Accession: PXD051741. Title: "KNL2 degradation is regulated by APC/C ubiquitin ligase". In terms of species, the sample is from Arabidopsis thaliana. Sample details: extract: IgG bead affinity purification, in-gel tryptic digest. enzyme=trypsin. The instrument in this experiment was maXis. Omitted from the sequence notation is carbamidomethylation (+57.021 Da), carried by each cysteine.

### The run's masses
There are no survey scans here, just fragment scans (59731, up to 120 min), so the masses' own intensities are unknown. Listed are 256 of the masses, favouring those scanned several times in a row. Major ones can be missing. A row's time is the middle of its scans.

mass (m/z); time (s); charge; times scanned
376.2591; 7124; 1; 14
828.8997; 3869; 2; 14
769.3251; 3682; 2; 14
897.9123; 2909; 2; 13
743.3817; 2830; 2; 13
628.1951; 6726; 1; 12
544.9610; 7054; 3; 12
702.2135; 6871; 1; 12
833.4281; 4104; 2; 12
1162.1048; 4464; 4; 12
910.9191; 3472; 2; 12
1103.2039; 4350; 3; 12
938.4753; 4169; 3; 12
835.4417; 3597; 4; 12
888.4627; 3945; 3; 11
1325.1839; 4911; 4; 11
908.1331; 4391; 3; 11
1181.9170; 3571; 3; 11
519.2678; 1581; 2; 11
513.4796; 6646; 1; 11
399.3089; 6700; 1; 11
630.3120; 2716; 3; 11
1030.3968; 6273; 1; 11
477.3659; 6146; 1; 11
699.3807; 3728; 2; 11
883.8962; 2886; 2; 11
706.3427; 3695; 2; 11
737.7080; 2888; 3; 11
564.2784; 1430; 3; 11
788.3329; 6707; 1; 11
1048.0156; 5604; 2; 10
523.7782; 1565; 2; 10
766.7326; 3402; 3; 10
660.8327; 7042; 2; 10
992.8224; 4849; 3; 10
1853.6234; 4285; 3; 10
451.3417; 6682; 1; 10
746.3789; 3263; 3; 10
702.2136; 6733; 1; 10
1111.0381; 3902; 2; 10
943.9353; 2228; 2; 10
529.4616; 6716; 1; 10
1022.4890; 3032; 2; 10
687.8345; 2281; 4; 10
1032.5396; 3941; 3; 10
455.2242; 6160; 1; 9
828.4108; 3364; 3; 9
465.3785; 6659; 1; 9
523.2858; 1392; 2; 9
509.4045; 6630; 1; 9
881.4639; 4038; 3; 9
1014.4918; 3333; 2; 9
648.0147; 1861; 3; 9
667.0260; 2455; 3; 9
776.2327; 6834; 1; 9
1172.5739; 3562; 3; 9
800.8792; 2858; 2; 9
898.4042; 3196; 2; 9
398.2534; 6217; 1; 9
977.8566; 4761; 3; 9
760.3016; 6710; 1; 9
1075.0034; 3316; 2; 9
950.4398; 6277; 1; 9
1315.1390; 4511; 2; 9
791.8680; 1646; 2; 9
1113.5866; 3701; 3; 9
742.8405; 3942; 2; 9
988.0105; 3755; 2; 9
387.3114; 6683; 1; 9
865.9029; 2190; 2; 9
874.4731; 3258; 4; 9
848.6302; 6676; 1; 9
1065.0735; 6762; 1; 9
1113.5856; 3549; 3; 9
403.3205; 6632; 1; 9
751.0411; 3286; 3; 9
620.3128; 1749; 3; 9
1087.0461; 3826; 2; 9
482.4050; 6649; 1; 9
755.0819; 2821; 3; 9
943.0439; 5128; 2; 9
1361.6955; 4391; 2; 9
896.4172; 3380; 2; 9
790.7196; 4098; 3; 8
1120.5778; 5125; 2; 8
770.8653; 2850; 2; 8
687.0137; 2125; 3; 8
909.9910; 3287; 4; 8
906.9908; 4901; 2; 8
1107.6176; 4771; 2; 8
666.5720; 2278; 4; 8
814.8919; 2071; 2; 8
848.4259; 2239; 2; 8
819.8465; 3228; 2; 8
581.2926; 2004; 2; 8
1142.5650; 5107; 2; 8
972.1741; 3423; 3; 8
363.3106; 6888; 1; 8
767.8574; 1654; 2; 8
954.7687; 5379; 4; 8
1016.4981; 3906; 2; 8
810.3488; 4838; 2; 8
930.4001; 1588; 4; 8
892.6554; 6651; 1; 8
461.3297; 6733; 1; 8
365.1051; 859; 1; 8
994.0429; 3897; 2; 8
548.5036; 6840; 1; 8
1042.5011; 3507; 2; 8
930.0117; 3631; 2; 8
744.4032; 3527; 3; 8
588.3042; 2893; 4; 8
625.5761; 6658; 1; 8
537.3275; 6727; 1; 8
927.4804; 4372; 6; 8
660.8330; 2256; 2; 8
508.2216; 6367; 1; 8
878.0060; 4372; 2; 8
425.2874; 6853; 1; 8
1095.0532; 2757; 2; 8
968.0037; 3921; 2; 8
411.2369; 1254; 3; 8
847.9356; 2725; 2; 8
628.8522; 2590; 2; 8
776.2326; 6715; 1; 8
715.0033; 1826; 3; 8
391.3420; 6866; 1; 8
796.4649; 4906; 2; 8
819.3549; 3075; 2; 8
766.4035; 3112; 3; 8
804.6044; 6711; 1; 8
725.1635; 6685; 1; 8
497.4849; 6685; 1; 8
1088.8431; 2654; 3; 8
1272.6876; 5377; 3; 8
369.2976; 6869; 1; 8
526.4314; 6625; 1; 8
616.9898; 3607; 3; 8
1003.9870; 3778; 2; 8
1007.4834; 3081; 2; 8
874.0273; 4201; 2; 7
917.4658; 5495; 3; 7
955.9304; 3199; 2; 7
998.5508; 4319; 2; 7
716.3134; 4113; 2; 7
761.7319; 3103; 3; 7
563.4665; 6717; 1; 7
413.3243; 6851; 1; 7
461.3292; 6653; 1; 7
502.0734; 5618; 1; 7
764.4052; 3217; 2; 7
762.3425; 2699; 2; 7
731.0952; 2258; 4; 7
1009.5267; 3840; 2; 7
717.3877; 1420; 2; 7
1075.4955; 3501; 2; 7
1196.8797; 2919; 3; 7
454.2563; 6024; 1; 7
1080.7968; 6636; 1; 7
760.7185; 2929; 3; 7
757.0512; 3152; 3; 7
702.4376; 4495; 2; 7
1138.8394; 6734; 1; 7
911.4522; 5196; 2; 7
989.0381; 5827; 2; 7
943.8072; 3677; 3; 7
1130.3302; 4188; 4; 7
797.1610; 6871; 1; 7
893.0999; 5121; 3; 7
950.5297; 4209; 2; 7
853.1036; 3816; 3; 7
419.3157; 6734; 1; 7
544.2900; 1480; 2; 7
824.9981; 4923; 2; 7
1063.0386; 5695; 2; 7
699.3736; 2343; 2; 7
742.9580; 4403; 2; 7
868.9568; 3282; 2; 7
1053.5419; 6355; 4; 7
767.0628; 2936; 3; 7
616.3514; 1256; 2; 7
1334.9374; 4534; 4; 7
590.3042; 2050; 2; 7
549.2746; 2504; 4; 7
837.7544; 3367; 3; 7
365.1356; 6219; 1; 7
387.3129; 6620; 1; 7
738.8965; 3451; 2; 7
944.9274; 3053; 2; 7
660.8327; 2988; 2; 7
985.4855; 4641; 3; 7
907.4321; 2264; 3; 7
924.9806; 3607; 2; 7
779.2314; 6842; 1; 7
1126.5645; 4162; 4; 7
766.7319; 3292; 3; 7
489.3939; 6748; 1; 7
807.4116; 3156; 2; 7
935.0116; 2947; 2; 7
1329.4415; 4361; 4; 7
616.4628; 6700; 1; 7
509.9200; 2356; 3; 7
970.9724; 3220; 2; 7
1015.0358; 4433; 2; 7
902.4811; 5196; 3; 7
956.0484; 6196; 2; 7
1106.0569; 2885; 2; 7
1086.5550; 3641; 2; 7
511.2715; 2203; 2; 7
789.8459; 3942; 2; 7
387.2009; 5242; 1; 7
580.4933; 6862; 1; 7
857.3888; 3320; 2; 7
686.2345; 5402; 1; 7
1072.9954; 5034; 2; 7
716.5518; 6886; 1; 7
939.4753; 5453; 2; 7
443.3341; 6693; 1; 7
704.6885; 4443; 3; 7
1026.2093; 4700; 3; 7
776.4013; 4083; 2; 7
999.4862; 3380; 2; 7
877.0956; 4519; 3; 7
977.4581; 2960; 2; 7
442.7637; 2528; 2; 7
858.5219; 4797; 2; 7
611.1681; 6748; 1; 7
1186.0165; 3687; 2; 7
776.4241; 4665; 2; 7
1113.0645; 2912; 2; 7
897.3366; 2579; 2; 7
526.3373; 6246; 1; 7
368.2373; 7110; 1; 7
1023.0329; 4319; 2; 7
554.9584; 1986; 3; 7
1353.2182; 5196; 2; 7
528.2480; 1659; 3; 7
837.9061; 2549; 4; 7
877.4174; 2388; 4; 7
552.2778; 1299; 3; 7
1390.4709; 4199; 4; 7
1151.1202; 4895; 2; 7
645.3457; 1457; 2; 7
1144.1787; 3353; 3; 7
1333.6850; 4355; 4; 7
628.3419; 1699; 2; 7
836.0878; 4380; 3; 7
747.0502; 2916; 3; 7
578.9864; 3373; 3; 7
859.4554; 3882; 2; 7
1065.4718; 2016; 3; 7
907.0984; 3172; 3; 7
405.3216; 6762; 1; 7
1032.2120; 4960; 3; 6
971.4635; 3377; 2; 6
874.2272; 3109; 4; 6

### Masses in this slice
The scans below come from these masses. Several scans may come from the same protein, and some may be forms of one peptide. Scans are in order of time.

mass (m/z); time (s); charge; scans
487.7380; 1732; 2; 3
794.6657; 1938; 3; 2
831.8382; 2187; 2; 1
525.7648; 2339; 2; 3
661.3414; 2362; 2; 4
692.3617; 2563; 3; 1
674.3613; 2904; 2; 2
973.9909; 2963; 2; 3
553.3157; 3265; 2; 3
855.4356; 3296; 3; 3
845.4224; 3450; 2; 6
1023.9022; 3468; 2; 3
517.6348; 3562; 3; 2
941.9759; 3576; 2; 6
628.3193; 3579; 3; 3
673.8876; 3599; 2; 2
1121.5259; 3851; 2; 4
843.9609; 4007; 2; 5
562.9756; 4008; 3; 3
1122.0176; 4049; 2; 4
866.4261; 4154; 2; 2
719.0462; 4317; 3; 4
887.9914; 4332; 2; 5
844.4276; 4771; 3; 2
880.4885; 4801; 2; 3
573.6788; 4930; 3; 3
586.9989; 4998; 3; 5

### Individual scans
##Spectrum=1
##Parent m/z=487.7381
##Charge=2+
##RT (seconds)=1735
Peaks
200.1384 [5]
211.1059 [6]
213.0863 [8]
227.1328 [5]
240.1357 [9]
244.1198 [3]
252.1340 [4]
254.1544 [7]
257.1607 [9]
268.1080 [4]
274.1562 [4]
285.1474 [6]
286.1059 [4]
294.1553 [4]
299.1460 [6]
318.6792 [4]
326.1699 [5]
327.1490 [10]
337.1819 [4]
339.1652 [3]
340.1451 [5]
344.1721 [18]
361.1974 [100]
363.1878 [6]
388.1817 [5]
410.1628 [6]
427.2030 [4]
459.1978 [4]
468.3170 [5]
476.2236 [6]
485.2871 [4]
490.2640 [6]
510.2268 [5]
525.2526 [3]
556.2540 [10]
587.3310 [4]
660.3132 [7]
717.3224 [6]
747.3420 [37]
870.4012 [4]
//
Interpreted peaks:
361.1974: y_2
476.2236: y_3
660.3132: y_5
747.3420: y_6
344.1721: y_2-NH3
459.1978: y_3-NH3
556.2540: y_4-NH3
211.1059: b_2-NH3
200.1384: a_2
213.0863: PD internal
ID: NISSPDWR (0.98)
Source protein: Importin N-terminal domain-containing protein (AXX17_At3g08520, A0A178V8H5)

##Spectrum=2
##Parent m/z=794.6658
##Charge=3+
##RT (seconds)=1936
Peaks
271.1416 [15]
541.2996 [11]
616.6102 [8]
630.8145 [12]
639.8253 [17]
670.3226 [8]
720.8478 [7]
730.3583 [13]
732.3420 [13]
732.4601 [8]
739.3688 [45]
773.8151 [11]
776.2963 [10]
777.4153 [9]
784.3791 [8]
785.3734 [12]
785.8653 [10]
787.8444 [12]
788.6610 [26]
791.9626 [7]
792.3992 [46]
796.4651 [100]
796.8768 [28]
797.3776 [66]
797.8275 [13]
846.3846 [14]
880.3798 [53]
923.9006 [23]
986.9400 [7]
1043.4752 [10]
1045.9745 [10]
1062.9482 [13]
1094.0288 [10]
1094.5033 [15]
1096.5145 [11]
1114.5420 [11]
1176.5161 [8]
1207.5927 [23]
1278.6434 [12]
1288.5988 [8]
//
Interpreted peaks:
1114.5420: y_9
1288.5988: y_11
880.3798: y_16++
923.9006: y_17++
1062.9482: y_19++
1096.5145: y_9-H2O
788.6610: parent-H2O+++
ID: QEYDSPDSGDSSPPHSCFIEK (0.90)
Source protein: Importin N-terminal domain-containing protein (AXX17_At3g08520, A0A178V8H5)

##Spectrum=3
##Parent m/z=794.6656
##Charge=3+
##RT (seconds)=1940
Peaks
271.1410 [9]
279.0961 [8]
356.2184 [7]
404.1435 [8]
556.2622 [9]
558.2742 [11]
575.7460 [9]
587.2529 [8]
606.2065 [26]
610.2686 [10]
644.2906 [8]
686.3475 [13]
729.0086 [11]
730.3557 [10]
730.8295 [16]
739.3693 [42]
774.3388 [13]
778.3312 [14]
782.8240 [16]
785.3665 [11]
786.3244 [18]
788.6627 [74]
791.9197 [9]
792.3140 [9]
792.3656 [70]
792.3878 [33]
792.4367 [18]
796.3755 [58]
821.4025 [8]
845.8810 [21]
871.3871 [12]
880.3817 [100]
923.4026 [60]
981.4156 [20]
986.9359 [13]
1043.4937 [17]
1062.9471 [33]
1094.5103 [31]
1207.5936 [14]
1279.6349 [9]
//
Interpreted peaks:
730.8295: y_13++
774.3388: y_14++
880.3817: y_16++
981.4156: y_18++
1062.9471: y_19++
871.3871: y_16-H2O++
404.1435: b_3-NH3
606.2065: b_5-NH3
788.6627: parent-H2O+++
ID: QEYDSPDSGDSSPPHSCFIEK (0.90)
Source protein: Importin N-terminal domain-containing protein (AXX17_At3g08520, A0A178V8H5)

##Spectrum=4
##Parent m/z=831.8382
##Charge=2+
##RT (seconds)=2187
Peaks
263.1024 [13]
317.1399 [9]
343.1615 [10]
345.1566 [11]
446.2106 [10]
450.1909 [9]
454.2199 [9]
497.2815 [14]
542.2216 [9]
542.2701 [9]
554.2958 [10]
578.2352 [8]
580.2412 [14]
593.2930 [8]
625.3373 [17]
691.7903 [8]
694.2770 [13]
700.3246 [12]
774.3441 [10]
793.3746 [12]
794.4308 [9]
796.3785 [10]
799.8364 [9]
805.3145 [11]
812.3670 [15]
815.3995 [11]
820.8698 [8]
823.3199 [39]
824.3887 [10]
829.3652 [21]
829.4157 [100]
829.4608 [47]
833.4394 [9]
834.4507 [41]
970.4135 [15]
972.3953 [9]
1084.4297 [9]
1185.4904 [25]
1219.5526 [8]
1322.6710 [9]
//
Interpreted peaks:
580.2412: y_4
694.2770: y_5
823.3199: y_6
1084.4297: y_8
1185.4904: y_9
263.1024: b_2
805.3145: y_6-H2O
691.7903: y_11-H2O++
799.8364: parent-CH4SO++
ID: DFSQTNFENEM[+15.9949]ER (0.99)
Source protein: Importin N-terminal domain-containing protein (AXX17_At3g08520, A0A178V8H5)

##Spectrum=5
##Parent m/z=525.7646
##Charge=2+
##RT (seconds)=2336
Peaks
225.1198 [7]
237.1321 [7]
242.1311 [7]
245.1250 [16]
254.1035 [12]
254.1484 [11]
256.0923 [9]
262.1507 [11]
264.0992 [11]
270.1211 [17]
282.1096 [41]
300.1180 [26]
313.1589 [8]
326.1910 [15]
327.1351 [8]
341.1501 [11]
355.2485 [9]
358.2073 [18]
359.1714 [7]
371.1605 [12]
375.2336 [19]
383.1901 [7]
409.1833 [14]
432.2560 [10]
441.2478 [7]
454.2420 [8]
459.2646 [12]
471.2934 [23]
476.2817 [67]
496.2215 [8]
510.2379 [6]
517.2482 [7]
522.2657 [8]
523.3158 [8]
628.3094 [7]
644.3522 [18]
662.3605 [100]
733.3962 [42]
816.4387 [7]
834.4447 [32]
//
Interpreted peaks:
262.1507: y_2
375.2336: y_3
476.2817: y_4
662.3605: y_5
733.3962: y_6
834.4447: y_7
245.1250: y_2-NH3
358.2073: y_3-NH3
644.3522: y_5-H2O
816.4387: y_7-H2O
300.1180: b_3-H2O
517.2482: parent-NH3++
359.1714: TAW internal
ID: DTTAWTLSR (0.99)
Source protein: Importin N-terminal domain-containing protein (AXX17_At3g08520, A0A178V8H5)

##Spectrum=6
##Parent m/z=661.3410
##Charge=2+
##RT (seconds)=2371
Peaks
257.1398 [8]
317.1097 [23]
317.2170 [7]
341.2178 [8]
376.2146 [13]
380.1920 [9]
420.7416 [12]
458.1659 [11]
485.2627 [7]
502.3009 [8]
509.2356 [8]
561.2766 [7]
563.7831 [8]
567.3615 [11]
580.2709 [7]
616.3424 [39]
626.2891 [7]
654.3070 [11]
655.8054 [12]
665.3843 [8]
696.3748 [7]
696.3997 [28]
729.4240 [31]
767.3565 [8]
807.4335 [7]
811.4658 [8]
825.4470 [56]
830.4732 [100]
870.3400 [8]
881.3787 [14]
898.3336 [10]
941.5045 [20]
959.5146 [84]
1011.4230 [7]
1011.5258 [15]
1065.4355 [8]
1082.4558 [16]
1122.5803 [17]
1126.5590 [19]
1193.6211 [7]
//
Interpreted peaks:
502.3009: y_4
616.3424: y_5
729.4240: y_6
830.4732: y_7
959.5146: y_8
1122.5803: y_9
1193.6211: y_10
941.5045: y_8-H2O
ID: GAAYETLNEVVR (0.99)
Source protein: Importin N-terminal domain-containing protein (AXX17_At3g08520, A0A178V8H5)

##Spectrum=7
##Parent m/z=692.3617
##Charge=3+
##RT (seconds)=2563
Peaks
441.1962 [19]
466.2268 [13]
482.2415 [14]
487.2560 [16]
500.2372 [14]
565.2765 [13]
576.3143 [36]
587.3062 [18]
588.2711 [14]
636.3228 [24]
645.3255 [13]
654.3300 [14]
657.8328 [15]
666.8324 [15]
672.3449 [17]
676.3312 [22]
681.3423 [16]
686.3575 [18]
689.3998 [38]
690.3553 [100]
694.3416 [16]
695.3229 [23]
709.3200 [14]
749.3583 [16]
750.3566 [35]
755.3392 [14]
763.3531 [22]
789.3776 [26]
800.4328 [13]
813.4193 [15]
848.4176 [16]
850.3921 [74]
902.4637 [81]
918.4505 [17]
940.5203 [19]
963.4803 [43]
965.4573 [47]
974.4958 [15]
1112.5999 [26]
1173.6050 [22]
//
Interpreted peaks:
763.3531: y_6
850.3921: y_7
963.4803: y_8
482.2415: y_8++
1173.6050: y_10
587.3062: y_10++
789.3776: b_7
902.4637: b_8
1112.5999: b_10
813.4193: b_15-H2O++
686.3575: parent-H2O+++
ID: KLAETMDLPIISTDDREK (0.90)
Source protein: Importin N-terminal domain-containing protein (AXX17_At3g08520, A0A178V8H5)

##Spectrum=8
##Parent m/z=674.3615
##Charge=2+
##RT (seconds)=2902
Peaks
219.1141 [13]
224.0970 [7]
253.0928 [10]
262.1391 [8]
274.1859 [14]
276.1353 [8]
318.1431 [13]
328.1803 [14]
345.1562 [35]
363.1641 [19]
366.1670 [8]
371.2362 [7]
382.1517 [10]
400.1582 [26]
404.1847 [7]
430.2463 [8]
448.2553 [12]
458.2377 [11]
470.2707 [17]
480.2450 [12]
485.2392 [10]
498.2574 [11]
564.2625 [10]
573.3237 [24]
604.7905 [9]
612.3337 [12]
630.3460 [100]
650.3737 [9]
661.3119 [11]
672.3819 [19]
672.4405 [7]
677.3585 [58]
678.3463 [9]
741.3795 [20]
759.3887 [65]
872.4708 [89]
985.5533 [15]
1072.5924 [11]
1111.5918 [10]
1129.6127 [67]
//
Interpreted peaks:
262.1391: y_2
573.3237: y_5
630.3460: y_6
759.3887: y_7
872.4708: y_8
985.5533: y_9
1072.5924: y_10
1129.6127: y_11
219.1141: b_2
276.1353: b_3
363.1641: b_4
612.3337: y_6-H2O
741.3795: y_7-H2O
1111.5918: y_11-H2O
345.1562: b_4-H2O
458.2377: b_5-H2O
ID: AFGSILEGPTIDK (0.99)
Source protein: Importin N-terminal domain-containing protein (AXX17_At3g08520, A0A178V8H5)

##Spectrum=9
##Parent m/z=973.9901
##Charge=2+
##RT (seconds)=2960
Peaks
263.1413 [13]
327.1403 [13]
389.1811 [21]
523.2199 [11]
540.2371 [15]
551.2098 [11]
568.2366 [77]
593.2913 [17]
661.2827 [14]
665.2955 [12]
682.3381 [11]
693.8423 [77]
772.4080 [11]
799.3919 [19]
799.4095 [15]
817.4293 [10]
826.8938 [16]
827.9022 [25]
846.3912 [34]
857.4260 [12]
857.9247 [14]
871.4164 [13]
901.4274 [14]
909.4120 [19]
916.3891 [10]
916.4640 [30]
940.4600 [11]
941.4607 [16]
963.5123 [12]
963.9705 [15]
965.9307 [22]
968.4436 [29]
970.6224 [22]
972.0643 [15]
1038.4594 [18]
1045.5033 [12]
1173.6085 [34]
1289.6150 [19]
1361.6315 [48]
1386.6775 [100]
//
Interpreted peaks:
1173.6085: y_10
661.2827: b_6
871.4164: b_8
827.9022: b_15-NH3++
ID: LAETMDLPIISTDDREK (0.60)
Source protein: Importin N-terminal domain-containing protein (AXX17_At3g08520, A0A178V8H5), if the peptide is right

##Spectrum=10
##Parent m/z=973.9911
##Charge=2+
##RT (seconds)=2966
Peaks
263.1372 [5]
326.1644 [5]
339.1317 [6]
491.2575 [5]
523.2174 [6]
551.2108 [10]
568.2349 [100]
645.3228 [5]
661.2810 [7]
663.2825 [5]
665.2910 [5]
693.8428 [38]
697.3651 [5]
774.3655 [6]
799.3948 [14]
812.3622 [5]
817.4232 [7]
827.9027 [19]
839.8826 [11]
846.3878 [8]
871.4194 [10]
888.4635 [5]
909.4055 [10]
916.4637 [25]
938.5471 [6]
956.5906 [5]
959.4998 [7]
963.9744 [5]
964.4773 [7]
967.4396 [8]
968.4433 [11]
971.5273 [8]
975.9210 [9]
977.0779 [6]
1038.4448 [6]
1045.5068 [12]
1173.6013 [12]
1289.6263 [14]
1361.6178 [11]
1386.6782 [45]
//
Against scan 7, this peptide measures about 128.10 Da lighter. Shared peaks include that scan's y_10. Moved by the same mass: scan 7's b_7 to 661.2810 (b_6 here), b_8 to 774.3655 (b_7 here).
Interpreted peaks:
1173.6013: y_10
661.2810: b_6
774.3655: b_7
871.4194: b_8
827.9027: b_15-NH3++
ID: LAETMDLPIISTDDREK (0.90)
Source protein: Importin N-terminal domain-containing protein (AXX17_At3g08520, A0A178V8H5)

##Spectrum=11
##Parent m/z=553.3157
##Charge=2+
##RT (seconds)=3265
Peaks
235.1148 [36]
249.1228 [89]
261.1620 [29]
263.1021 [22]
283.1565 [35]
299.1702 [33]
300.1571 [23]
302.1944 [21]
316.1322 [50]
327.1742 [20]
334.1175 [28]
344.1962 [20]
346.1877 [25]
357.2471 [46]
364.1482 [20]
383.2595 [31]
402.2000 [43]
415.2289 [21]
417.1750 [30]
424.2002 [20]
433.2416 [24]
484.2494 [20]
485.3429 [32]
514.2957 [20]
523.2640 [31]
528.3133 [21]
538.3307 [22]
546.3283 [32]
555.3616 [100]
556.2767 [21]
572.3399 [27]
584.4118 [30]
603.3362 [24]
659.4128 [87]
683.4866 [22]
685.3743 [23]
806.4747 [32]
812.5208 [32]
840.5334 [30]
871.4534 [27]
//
Interpreted peaks:
433.2416: y_4
546.3283: y_5
659.4128: y_6
806.4747: y_7
300.1571: b_3
415.2289: y_4-H2O
528.3133: y_5-H2O
ID: GLEFLLNATK (0.80)
Source protein: Importin N-terminal domain-containing protein (AXX17_At3g08520, A0A178V8H5), if the peptide is right

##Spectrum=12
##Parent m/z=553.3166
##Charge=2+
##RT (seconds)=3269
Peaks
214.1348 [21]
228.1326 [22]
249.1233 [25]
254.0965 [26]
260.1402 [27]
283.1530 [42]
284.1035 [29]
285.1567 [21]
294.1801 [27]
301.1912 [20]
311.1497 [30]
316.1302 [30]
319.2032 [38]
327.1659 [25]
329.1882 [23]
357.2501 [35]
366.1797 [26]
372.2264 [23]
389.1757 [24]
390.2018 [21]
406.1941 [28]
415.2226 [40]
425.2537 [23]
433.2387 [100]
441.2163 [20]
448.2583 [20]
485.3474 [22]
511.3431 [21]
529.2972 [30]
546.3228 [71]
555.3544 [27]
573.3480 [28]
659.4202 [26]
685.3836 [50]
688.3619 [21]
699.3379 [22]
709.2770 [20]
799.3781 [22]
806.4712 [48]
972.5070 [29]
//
Interpreted peaks:
319.2032: y_3
433.2387: y_4
546.3228: y_5
659.4202: y_6
806.4712: y_7
301.1912: y_3-H2O
415.2226: y_4-H2O
529.2972: y_5-NH3
390.2018: LEF internal
ID: GLEFLLNATK (0.99)
Source protein: Importin N-terminal domain-containing protein (AXX17_At3g08520, A0A178V8H5)

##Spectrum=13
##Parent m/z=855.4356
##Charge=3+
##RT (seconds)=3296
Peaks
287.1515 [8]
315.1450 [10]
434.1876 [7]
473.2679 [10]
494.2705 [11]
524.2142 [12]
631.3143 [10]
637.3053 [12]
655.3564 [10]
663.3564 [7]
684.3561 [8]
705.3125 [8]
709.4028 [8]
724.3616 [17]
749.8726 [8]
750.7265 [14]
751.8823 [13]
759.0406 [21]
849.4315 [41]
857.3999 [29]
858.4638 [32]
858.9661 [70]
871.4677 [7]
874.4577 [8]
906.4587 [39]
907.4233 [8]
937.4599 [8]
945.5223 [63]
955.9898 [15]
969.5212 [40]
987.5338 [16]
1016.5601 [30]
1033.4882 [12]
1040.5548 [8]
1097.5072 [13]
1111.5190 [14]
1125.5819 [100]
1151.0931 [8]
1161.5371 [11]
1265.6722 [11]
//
Interpreted peaks:
709.4028: y_7
906.4587: y_17++
955.9898: y_18++
1125.5819: y_21++
750.7265: y_21+++
315.1450: b_2
874.4577: y_17-CH4SO++
524.2142: b_4-NH3
637.3053: b_5-NH3
287.1515: a_2
849.4315: parent-H2O+++
ID: QWPELVGSLLNNM[+15.9949]TQQGSPAHLK (0.60)
Source protein: Importin N-terminal domain-containing protein (AXX17_At3g08520, A0A178V8H5), if the peptide is right

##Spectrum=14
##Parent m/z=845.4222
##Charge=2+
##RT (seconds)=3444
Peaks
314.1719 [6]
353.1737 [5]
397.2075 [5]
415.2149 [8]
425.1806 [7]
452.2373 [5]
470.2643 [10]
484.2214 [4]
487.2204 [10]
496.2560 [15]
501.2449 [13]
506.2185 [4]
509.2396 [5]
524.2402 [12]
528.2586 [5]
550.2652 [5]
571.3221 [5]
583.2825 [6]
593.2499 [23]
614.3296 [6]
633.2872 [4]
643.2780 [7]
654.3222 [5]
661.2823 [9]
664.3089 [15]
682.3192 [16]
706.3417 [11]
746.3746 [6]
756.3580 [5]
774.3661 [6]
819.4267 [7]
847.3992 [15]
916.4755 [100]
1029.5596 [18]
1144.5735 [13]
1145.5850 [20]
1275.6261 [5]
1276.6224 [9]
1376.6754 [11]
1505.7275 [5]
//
Compared with scan 10, the neutral mass is about 257.14 Da lighter. Recurring here: that scan's b_6 and b_7. Moved by the same mass: that scan's y_10 to 916.4755 (y_8 here).
Interpreted peaks:
506.2185: y_4
593.2499: y_5
706.3417: y_6
819.4267: y_7
916.4755: y_8
1029.5596: y_9
1144.5735: y_10
1275.6261: y_11
1376.6754: y_12
1505.7275: y_13
314.1719: b_3
415.2149: b_4
661.2823: b_6
774.3661: b_7
397.2075: b_4-H2O
528.2586: b_5-H2O
643.2780: b_6-H2O
756.3580: b_7-H2O
746.3746: a_7
ID: LAETMDLPIISTDDR (0.99)
Source protein: Importin N-terminal domain-containing protein (AXX17_At3g08520, A0A178V8H5)

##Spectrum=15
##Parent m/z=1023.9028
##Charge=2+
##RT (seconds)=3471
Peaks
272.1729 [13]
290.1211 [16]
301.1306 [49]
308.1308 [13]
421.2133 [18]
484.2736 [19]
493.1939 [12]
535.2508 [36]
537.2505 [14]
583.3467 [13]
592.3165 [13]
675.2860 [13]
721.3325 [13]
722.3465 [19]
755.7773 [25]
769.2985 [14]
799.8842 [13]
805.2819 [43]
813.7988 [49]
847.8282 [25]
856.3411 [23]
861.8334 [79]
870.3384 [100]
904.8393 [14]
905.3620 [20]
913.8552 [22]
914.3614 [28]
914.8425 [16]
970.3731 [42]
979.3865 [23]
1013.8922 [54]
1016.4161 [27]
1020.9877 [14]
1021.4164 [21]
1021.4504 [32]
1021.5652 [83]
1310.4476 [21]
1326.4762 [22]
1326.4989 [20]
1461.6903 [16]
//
Interpreted peaks:
308.1308: y_3
421.2133: y_4
535.2508: y_5
721.3325: y_6
1326.4762: b_11
813.7988: b_13++
870.3384: b_14++
913.8552: b_15++
979.3865: b_16++
290.1211: y_3-H2O
805.2819: b_13-NH3++
861.8334: b_14-NH3++
904.8393: b_15-H2O++
905.3620: b_15-NH3++
970.3731: b_16-H2O++
301.1306: WN internal
914.3614: b_15++ M+1
ID: QEEDQDHDDDVWNISMA (0.90)
Source protein: Importin N-terminal domain-containing protein (AXX17_At3g08520, A0A178V8H5)

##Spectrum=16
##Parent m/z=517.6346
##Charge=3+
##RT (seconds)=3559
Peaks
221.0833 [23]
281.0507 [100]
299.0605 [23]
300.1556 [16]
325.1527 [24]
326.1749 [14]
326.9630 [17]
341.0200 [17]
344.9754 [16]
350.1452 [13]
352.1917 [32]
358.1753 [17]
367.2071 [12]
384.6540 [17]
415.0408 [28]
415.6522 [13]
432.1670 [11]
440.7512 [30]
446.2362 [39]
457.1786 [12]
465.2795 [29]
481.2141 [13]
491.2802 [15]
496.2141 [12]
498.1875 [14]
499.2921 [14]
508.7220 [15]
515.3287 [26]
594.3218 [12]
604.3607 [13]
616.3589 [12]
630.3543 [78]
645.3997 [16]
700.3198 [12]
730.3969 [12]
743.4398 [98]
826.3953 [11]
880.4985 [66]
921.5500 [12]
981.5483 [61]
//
Interpreted peaks:
446.2362: y_4
630.3543: y_6
743.4398: y_7
880.4985: y_8
440.7512: y_8++
981.5483: y_9
491.2802: y_9++
604.3607: y_11++
921.5500: b_8
358.1753: y_3-NH3
326.1749: b_3-H2O
465.2795: IITH internal
ID: LTEIITHLLAAAER (0.90)
Source protein: Importin N-terminal domain-containing protein (AXX17_At3g08520, A0A178V8H5)

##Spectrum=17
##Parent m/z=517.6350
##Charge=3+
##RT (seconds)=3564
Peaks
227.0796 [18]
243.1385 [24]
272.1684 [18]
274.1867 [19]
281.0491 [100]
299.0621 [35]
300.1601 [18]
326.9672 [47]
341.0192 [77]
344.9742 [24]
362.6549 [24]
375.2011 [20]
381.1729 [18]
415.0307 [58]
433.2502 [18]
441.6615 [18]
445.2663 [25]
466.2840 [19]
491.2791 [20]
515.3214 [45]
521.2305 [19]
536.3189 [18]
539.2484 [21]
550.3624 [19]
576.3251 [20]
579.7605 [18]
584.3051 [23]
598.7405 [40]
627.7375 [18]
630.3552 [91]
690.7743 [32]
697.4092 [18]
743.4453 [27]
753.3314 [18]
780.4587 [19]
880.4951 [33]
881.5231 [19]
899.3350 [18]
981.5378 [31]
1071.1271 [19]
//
Same precursor as scan 16 and at about the same time. Recurring here: scan 16's y_6, y_7, y_8, y_9 and y_9++.
Interpreted peaks:
375.2011: y_3
630.3552: y_6
743.4453: y_7
880.4951: y_8
981.5378: y_9
491.2791: y_9++
ID: LTEIITHLLAAAER (0.70)
Source protein: Importin N-terminal domain-containing protein (AXX17_At3g08520, A0A178V8H5), if the peptide is right

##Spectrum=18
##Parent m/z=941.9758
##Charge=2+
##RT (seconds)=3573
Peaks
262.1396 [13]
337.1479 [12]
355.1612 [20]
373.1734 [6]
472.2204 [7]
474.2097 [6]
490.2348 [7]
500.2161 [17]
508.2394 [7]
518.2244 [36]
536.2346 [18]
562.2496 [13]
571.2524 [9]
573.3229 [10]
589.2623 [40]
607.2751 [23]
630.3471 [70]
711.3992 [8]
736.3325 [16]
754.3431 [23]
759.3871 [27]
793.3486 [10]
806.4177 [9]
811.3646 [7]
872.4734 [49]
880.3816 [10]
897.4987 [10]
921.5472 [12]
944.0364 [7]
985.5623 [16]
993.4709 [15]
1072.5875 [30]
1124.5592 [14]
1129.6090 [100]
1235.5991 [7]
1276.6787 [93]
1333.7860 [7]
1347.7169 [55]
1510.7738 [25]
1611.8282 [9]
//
Compared with scan 8, this peptide measures about 535.23 Da heavier. The peaks in common include scan 8's y_2, y_5, y_6, y_7, y_8, y_9, y_10 and y_11. Shifted by that mass: scan 8's b_2 to 754.3431 (b_7 here), b_3 to 811.3646 (b_8 here).
Interpreted peaks:
262.1396: y_2
573.3229: y_5
630.3471: y_6
759.3871: y_7
872.4734: y_8
985.5623: y_9
1072.5875: y_10
1129.6090: y_11
1276.6787: y_12
1347.7169: y_13
1510.7738: y_14
1611.8282: y_15
806.4177: y_15++
373.1734: b_4
536.2346: b_5
607.2751: b_6
754.3431: b_7
811.3646: b_8
1124.5592: b_11
355.1612: b_4-H2O
518.2244: b_5-H2O
589.2623: b_6-H2O
736.3325: b_7-H2O
793.3486: b_8-H2O
880.3816: b_9-H2O
993.4709: b_10-H2O
1235.5991: b_12-H2O
508.2394: a_5
ID: EAATYAFGSILEGPTIDK (0.99)
Source protein: Importin N-terminal domain-containing protein (AXX17_At3g08520, A0A178V8H5)

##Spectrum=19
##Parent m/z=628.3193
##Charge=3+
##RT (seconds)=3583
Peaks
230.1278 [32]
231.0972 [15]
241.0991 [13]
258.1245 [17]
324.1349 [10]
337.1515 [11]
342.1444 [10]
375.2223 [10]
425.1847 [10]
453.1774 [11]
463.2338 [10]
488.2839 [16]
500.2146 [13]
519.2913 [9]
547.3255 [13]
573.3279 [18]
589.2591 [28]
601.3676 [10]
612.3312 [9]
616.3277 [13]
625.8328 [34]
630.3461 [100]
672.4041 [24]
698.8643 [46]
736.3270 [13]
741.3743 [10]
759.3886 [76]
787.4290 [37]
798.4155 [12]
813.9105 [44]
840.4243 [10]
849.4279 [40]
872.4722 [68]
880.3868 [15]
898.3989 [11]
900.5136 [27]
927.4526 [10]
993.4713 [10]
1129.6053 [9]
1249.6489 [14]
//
Same neutral mass as scan 18, in a different charge state and at about the same time. The peaks in common include that scan's y_5, y_6, y_7, y_8 and y_11.
Interpreted peaks:
375.2223: y_3
573.3279: y_5
630.3461: y_6
759.3886: y_7
872.4722: y_8
1129.6053: y_11
898.3989: b_9
230.1278: y_4-NH3++
612.3312: y_6-H2O
741.3743: y_7-H2O
589.2591: b_6-H2O
736.3270: b_7-H2O
880.3868: b_9-H2O
993.4713: b_10-H2O
ID: EAATYAFGSILEGPTIDK (0.90)
Source protein: Importin N-terminal domain-containing protein (AXX17_At3g08520, A0A178V8H5)

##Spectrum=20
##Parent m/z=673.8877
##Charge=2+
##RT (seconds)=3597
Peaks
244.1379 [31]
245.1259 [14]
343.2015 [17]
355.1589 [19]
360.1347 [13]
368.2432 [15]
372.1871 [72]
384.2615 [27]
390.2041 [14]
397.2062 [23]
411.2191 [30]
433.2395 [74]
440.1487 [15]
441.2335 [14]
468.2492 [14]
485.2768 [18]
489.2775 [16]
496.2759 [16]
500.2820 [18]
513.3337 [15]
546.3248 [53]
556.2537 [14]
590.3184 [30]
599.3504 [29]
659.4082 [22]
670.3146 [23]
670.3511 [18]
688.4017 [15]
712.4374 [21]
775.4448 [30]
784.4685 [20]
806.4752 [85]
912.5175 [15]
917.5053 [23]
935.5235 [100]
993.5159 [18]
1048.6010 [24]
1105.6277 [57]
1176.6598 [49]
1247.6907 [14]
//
Compared with scan 12, the neutral mass is about 241.14 Da heavier. Shared peaks include that scan's y_4, y_5, y_6 and y_7.
Interpreted peaks:
433.2395: y_4
546.3248: y_5
659.4082: y_6
806.4752: y_7
935.5235: y_8
1048.6010: y_9
1105.6277: y_10
1176.6598: y_11
1247.6907: y_12
917.5053: y_8-H2O
670.3511: b_7-H2O
390.2041: LEF internal
ID: VAAGLEFLLNATK (0.99)
Source protein: Importin N-terminal domain-containing protein (AXX17_At3g08520, A0A178V8H5)

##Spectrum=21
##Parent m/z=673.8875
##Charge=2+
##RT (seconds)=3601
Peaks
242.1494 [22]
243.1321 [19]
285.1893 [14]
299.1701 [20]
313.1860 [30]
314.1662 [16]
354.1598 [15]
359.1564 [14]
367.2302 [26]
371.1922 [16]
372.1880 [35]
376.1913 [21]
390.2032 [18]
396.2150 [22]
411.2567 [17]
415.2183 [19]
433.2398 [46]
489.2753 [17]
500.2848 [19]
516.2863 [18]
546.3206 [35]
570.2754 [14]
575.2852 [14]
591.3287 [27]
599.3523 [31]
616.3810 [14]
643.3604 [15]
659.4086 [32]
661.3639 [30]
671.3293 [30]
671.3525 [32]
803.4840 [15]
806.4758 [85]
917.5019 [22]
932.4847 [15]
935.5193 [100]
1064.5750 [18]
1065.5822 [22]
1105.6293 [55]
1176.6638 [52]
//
Same precursor as scan 20 and at about the same time. Shared peaks include scan 20's y_4, y_5, y_6, y_7, y_8, y_10 and y_11.
Interpreted peaks:
433.2398: y_4
546.3206: y_5
659.4086: y_6
806.4758: y_7
935.5193: y_8
1105.6293: y_10
1176.6638: y_11
242.1494: b_3
299.1701: b_4
917.5019: y_8-H2O
516.2863: y_9-NH3++
243.1321: LE internal
313.1860: AAGL internal
371.1922: AGLE internal
390.2032: LEF internal
ID: VAAGLEFLLNATK (0.99)
Source protein: Importin N-terminal domain-containing protein (AXX17_At3g08520, A0A178V8H5)

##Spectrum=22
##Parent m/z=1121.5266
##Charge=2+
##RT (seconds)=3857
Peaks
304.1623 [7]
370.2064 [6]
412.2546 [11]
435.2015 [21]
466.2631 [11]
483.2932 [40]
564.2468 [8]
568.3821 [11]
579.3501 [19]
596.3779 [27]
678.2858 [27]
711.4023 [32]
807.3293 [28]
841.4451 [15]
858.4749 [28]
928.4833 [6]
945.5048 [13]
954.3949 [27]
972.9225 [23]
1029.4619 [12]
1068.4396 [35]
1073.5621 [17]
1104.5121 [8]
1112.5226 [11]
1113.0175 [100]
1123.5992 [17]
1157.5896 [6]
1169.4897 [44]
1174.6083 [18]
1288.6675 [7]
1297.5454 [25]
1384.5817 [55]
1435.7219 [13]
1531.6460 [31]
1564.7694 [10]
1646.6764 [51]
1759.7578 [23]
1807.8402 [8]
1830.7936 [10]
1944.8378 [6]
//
Interpreted peaks:
304.1623: y_2
435.2015: y_3
564.2468: y_4
678.2858: y_5
807.3293: y_6
954.3949: y_7
1068.4396: y_8
1169.4897: y_9
1297.5454: y_10
1384.5817: y_11
1531.6460: y_12
1646.6764: y_13
1759.7578: y_14
1830.7936: y_15
1944.8378: y_16
972.9225: y_16++
1029.4619: y_17++
412.2546: b_4
483.2932: b_5
596.3779: b_6
711.4023: b_7
858.4749: b_8
945.5048: b_9
1073.5621: b_10
1174.6083: b_11
1435.7219: b_13
1564.7694: b_14
1807.8402: b_16
466.2631: b_5-NH3
579.3501: b_6-NH3
841.4451: b_8-NH3
928.4833: b_9-NH3
1157.5896: b_11-NH3
568.3821: a_6
1112.5226: parent-H2O++
1113.0175: parent-NH3++
ID: ALLNALDFSQTNFENEMER (0.99)
Source protein: Importin N-terminal domain-containing protein (AXX17_At3g08520, A0A178V8H5)

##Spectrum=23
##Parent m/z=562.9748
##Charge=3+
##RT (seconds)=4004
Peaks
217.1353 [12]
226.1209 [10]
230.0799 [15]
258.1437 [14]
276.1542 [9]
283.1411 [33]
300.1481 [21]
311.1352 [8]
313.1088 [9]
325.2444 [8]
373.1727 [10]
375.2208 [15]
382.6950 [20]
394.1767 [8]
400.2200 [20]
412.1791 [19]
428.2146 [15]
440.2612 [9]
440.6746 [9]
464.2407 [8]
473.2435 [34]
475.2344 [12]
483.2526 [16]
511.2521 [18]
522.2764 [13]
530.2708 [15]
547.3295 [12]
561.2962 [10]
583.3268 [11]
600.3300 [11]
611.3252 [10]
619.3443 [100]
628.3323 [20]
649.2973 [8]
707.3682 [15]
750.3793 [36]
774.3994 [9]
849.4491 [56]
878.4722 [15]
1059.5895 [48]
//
Interpreted peaks:
276.1542: y_2
375.2208: y_3
619.3443: y_5
750.3793: y_6
849.4491: y_7
1059.5895: y_9
258.1437: b_3
373.1727: b_4
628.3323: b_7
412.1791: b_5-H2O
511.2521: b_6-H2O
707.3682: b_8-H2O
600.3300: a_7
475.2344: VMPF internal
ID: TVGDGVVPLVMPFVEK (0.99)
Source protein: Importin N-terminal domain-containing protein (AXX17_At3g08520, A0A178V8H5)

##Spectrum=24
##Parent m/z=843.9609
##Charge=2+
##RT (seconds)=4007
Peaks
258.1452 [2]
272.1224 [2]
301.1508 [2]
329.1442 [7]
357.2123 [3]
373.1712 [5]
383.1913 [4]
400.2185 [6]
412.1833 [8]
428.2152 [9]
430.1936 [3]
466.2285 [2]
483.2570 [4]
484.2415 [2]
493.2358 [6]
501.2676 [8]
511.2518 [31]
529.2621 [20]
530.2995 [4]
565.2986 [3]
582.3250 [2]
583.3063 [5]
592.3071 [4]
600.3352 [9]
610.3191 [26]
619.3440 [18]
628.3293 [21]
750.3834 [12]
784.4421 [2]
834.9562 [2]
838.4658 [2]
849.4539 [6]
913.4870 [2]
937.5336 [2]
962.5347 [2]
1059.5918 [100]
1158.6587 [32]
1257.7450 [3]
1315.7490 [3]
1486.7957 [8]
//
The same neutral mass as scan 23, in a different charge state and at about the same time. Recurring here: that scan's b_3, b_4, b_7, y_5, y_6, y_7 and y_9.
Interpreted peaks:
619.3440: y_5
750.3834: y_6
849.4539: y_7
962.5347: y_8
1059.5918: y_9
530.2995: y_9++
1158.6587: y_10
1486.7957: y_14
258.1452: b_3
373.1712: b_4
430.1936: b_5
529.2621: b_6
628.3293: b_7
838.4658: b_9
937.5336: b_10
357.2123: y_3-H2O
412.1833: b_5-H2O
511.2518: b_6-H2O
610.3191: b_7-H2O
501.2676: a_6
600.3352: a_7
834.9562: parent-H2O++
272.1224: VGD internal
329.1442: VGDG internal
ID: TVGDGVVPLVMPFVEK (0.99)
Source protein: Importin N-terminal domain-containing protein (AXX17_At3g08520, A0A178V8H5)

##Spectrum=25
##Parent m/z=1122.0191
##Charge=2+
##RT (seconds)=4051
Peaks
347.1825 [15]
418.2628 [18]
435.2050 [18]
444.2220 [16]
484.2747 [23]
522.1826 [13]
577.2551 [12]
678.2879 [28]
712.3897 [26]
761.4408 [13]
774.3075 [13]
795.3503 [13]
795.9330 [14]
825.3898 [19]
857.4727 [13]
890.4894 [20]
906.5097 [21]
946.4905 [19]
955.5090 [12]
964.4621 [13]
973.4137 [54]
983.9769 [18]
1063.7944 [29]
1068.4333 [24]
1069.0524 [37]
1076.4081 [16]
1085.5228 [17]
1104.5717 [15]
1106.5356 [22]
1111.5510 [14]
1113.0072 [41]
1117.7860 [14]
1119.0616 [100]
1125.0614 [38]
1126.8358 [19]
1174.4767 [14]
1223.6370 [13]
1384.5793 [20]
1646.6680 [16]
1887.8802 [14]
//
Against scan 22, the neutral mass is about 0.99 Da heavier. Recurring here: that scan's y_3, y_5, y_8, y_11 and y_13. Shifted by that mass, divided by the ion's charge: that scan's b_5 to 484.2747, b_7 to 712.3897, b_9 to 946.4905, y_16++ to 973.4137.
Interpreted peaks:
435.2050: y_3
678.2879: y_5
1068.4333: y_8
1384.5793: y_11
1646.6680: y_13
973.4137: y_16++
484.2747: b_5
712.3897: b_7
946.4905: b_9
1113.0072: parent-H2O++
ID: ALLN[+0.9840]ALDFSQTNFENEMER (0.95)
Source protein: Importin N-terminal domain-containing protein (AXX17_At3g08520, A0A178V8H5)

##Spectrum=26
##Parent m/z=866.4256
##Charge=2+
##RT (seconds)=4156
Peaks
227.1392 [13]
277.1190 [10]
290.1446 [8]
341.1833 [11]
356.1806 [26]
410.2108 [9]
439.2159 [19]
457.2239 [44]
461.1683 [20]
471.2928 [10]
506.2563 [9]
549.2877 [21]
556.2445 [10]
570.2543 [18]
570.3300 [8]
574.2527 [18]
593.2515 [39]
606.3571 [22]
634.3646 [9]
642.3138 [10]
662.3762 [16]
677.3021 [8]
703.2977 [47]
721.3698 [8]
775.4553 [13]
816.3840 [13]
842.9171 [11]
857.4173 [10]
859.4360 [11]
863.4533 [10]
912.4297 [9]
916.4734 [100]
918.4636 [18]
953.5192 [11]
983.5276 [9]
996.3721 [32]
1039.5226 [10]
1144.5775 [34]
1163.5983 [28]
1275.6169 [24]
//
Relative to scan 14, the neutral mass is about 42.01 Da heavier. The peaks in common include that scan's y_5, y_8, y_10 and y_11. Moved by the same mass: scan 14's b_3 to 356.1806, b_4 to 457.2239, b_6 to 703.2977, b_7 to 816.3840.
Interpreted peaks:
290.1446: y_2
593.2515: y_5
410.2108: y_7++
916.4734: y_8
1144.5775: y_10
1275.6169: y_11
227.1392: b_2
356.1806: b_3
457.2239: b_4
703.2977: b_6
816.3840: b_7
439.2159: b_4-H2O
570.2543: b_5-H2O
857.4173: parent-H2O++
ID: [+42.0106]-LAETMDLPIISTDDR (0.90)
Source protein: Importin N-terminal domain-containing protein (AXX17_At3g08520, A0A178V8H5)

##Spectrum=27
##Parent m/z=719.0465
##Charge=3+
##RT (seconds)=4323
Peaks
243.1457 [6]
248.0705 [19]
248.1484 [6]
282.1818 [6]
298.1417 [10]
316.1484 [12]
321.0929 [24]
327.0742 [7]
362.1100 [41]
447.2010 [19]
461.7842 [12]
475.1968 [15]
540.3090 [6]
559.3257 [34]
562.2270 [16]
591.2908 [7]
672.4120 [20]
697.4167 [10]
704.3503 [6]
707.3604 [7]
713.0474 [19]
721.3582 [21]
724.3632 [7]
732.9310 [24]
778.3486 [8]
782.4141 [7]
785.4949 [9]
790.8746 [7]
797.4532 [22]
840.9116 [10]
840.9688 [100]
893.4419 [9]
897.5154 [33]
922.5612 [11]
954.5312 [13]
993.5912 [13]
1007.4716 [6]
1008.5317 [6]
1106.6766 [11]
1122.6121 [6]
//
Interpreted peaks:
559.3257: y_5
672.4120: y_6
785.4949: y_7
922.5612: y_8
461.7842: y_8++
993.5912: y_9
1106.6766: y_10
697.4167: y_13++
732.9310: y_14++
797.4532: y_15++
840.9688: y_16++
897.5154: y_17++
954.5312: y_18++
248.0705: b_2
362.1100: b_3
475.1968: b_4
562.2270: b_5
447.2010: a_4
713.0474: parent-H2O+++
282.1818: LPA internal
ID: CSNLSEASSIIAHLLPAIMK (0.99)
Source protein: Importin N-terminal domain-containing protein (AXX17_At3g08520, A0A178V8H5)

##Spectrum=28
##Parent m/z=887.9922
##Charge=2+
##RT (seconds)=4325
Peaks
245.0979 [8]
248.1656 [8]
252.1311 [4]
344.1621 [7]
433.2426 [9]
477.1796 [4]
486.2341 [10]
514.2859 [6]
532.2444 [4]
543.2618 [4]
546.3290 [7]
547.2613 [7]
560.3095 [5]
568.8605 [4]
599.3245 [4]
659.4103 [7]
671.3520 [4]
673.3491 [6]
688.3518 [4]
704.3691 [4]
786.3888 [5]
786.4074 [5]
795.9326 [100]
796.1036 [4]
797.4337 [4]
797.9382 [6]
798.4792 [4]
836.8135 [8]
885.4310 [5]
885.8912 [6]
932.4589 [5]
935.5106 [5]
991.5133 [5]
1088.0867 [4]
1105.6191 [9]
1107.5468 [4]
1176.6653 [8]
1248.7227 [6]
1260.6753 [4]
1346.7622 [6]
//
Relative to scan 20, this peptide measures about 428.21 Da heavier. Shared peaks include that scan's y_4, y_5, y_6, y_8, y_10 and y_11.
Interpreted peaks:
433.2426: y_4
546.3290: y_5
659.4103: y_6
935.5106: y_8
1105.6191: y_10
1176.6653: y_11
1346.7622: y_13
795.9326: y_15++
599.3245: b_6
245.0979: PM[+15.9949] internal
344.1621: PM[+15.9949]V internal
543.2618: PM[+15.9949]VAAG internal
ID: LAPM[+15.9949]VAAGLEFLLNATK (0.99)
Source protein: Importin N-terminal domain-containing protein (AXX17_At3g08520, A0A178V8H5)

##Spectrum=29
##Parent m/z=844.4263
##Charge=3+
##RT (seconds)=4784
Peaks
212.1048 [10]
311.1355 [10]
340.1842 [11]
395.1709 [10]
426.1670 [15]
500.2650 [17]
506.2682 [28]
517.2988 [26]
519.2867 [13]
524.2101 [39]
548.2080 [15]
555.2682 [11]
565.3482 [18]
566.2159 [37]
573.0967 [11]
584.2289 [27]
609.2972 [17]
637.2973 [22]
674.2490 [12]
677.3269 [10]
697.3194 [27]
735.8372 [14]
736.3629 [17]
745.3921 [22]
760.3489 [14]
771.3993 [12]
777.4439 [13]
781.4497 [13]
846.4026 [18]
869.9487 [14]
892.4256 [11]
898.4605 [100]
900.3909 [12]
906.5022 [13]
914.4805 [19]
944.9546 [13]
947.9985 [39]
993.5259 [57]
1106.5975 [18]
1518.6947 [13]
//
Interpreted peaks:
565.3482: y_5
869.9487: y_16++
898.4605: y_17++
947.9985: y_18++
745.3921: y_21+++
395.1709: b_3
524.2101: b_4
637.2973: b_5
736.3629: b_6
1106.5975: b_10
340.1842: PEL internal
ID: [-17.0265]-QWPELVGSLLNNMTQQGSPAHLK (0.90)
Source protein: Importin N-terminal domain-containing protein (AXX17_At3g08520, A0A178V8H5)

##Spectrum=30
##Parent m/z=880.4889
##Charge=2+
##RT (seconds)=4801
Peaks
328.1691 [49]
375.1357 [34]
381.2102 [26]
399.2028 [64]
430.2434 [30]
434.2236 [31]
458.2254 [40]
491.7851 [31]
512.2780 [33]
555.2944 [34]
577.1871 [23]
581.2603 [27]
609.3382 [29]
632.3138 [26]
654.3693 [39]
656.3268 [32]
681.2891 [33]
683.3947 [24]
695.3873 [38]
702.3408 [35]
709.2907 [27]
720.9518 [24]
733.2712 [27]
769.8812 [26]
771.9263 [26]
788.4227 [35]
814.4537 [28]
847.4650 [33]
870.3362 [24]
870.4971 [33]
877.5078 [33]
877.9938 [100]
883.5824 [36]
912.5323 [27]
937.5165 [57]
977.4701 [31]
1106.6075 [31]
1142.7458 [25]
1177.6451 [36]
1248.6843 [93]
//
Interpreted peaks:
434.2236: y_4
1106.6075: y_10
1177.6451: y_11
1248.6843: y_12
788.4227: y_15++
654.3693: b_7
ID: LAPMVAAGLEFLLN[+0.9840]ATK (0.50)
Source protein: Importin N-terminal domain-containing protein (AXX17_At3g08520, A0A178V8H5), if the peptide is right

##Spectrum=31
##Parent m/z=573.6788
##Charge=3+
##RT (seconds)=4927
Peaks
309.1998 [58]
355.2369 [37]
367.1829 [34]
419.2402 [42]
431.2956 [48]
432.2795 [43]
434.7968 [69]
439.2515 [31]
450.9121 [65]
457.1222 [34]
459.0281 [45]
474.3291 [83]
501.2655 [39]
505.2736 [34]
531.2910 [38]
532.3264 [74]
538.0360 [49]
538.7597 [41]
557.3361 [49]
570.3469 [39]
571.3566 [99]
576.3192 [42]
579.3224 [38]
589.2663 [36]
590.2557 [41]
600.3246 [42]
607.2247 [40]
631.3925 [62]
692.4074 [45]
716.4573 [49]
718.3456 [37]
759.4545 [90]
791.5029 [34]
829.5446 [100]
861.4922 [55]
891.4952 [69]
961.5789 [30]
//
Interpreted peaks:
474.3291: y_4
716.4573: y_6
829.5446: y_7
419.2402: b_4
532.3264: b_5
631.3925: b_6
759.4545: b_7
ID: ALPHLVQMLLETLLK (0.99)
Source protein: Importin N-terminal domain-containing protein (AXX17_At3g08520, A0A178V8H5)

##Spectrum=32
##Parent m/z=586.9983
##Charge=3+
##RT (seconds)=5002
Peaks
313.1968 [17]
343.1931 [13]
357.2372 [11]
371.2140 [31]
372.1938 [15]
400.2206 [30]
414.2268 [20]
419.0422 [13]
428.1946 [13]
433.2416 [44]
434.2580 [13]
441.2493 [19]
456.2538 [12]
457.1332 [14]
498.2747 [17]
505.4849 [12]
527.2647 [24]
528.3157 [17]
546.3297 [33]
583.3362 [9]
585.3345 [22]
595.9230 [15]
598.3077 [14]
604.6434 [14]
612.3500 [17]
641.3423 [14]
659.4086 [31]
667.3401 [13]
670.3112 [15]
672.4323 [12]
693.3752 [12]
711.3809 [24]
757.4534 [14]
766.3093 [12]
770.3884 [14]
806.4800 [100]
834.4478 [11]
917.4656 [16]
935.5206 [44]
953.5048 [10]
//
Against scan 28, the neutral mass is about 16.00 Da lighter. Shared peaks include scan 28's y_4, y_5, y_6 and y_8. Shifted by that mass: that scan's b_6 to 583.3362.
Interpreted peaks:
433.2416: y_4
546.3297: y_5
659.4086: y_6
806.4800: y_7
935.5206: y_8
583.3362: b_6
711.3809: b_8
953.5048: b_10
528.3157: y_5-H2O
693.3752: b_8-H2O
400.2206: LNAT internal
527.2647: PMVAAG internal
ID: LAPMVAAGLEFLLNATK (0.90)
Source protein: Importin N-terminal domain-containing protein (AXX17_At3g08520, A0A178V8H5)

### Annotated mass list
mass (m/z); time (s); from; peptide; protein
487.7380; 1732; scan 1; NISSPDWR; Importin N-terminal domain-containing protein (A0A178V8H5)
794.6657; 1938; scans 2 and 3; QEYDSPDSGDSSPPHSCFIEK; Importin N-terminal domain-containing protein (A0A178V8H5)
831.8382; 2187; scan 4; DFSQTNFENEM[+15.9949]ER; Importin N-terminal domain-containing protein (A0A178V8H5)
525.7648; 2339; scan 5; DTTAWTLSR; Importin N-terminal domain-containing protein (A0A178V8H5)
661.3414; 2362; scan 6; GAAYETLNEVVR; Importin N-terminal domain-containing protein (A0A178V8H5)
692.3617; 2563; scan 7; KLAETMDLPIISTDDREK; Importin N-terminal domain-containing protein (A0A178V8H5)
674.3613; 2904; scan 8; AFGSILEGPTIDK; Importin N-terminal domain-containing protein (A0A178V8H5)
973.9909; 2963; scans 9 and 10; LAETMDLPIISTDDREK; Importin N-terminal domain-containing protein (A0A178V8H5)
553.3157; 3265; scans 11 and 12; GLEFLLNATK; Importin N-terminal domain-containing protein (A0A178V8H5)
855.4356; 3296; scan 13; QWPELVGSLLNNM[+15.9949]TQQGSPAHLK (uncertain); Importin N-terminal domain-containing protein (A0A178V8H5), if the peptide is right
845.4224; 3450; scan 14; LAETMDLPIISTDDR; Importin N-terminal domain-containing protein (A0A178V8H5)
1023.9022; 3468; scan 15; QEEDQDHDDDVWNISMA; Importin N-terminal domain-containing protein (A0A178V8H5)
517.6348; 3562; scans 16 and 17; LTEIITHLLAAAER; Importin N-terminal domain-containing protein (A0A178V8H5)
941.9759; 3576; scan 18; EAATYAFGSILEGPTIDK; Importin N-terminal domain-containing protein (A0A178V8H5)
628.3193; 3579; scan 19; EAATYAFGSILEGPTIDK; Importin N-terminal domain-containing protein (A0A178V8H5)
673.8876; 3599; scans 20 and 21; VAAGLEFLLNATK; Importin N-terminal domain-containing protein (A0A178V8H5)
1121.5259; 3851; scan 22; ALLNALDFSQTNFENEMER; Importin N-terminal domain-containing protein (A0A178V8H5)
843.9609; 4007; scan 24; TVGDGVVPLVMPFVEK; Importin N-terminal domain-containing protein (A0A178V8H5)
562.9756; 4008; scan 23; TVGDGVVPLVMPFVEK; Importin N-terminal domain-containing protein (A0A178V8H5)
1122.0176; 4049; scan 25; ALLN[+0.9840]ALDFSQTNFENEMER; Importin N-terminal domain-containing protein (A0A178V8H5)
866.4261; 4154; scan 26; [+42.0106]-LAETMDLPIISTDDR; Importin N-terminal domain-containing protein (A0A178V8H5)
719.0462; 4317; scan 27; CSNLSEASSIIAHLLPAIMK; Importin N-terminal domain-containing protein (A0A178V8H5)
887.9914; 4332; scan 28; LAPM[+15.9949]VAAGLEFLLNATK; Importin N-terminal domain-containing protein (A0A178V8H5)
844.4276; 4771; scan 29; [-17.0265]-QWPELVGSLLNNMTQQGSPAHLK; Importin N-terminal domain-containing protein (A0A178V8H5)
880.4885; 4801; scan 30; LAPMVAAGLEFLLN[+0.9840]ATK (only a guess); Importin N-terminal domain-containing protein (A0A178V8H5), if the peptide is right
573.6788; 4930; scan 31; ALPHLVQMLLETLLK; Importin N-terminal domain-containing protein (A0A178V8H5)
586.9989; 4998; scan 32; LAPMVAAGLEFLLNATK; Importin N-terminal domain-containing protein (A0A178V8H5)

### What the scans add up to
- Scans 1, 2, 3, 4, 5, 6, 7, 8, 10, 12, 14, 15, 16, 18, 19, 20, 21, 22, 23, 24, 25, 26, 27, 28, 29, 31 and 32: 20 peptides of Importin N-terminal domain-containing protein (AXX17_At3g08520, A0A178V8H5). These scans cover residues 128-150, 201-219, 297-349, 360-383, 386-420, 428-436, 502-515 and 525-574 of its 871 residues. Scans 9, 11, 13, 17 and 30 may belong here too.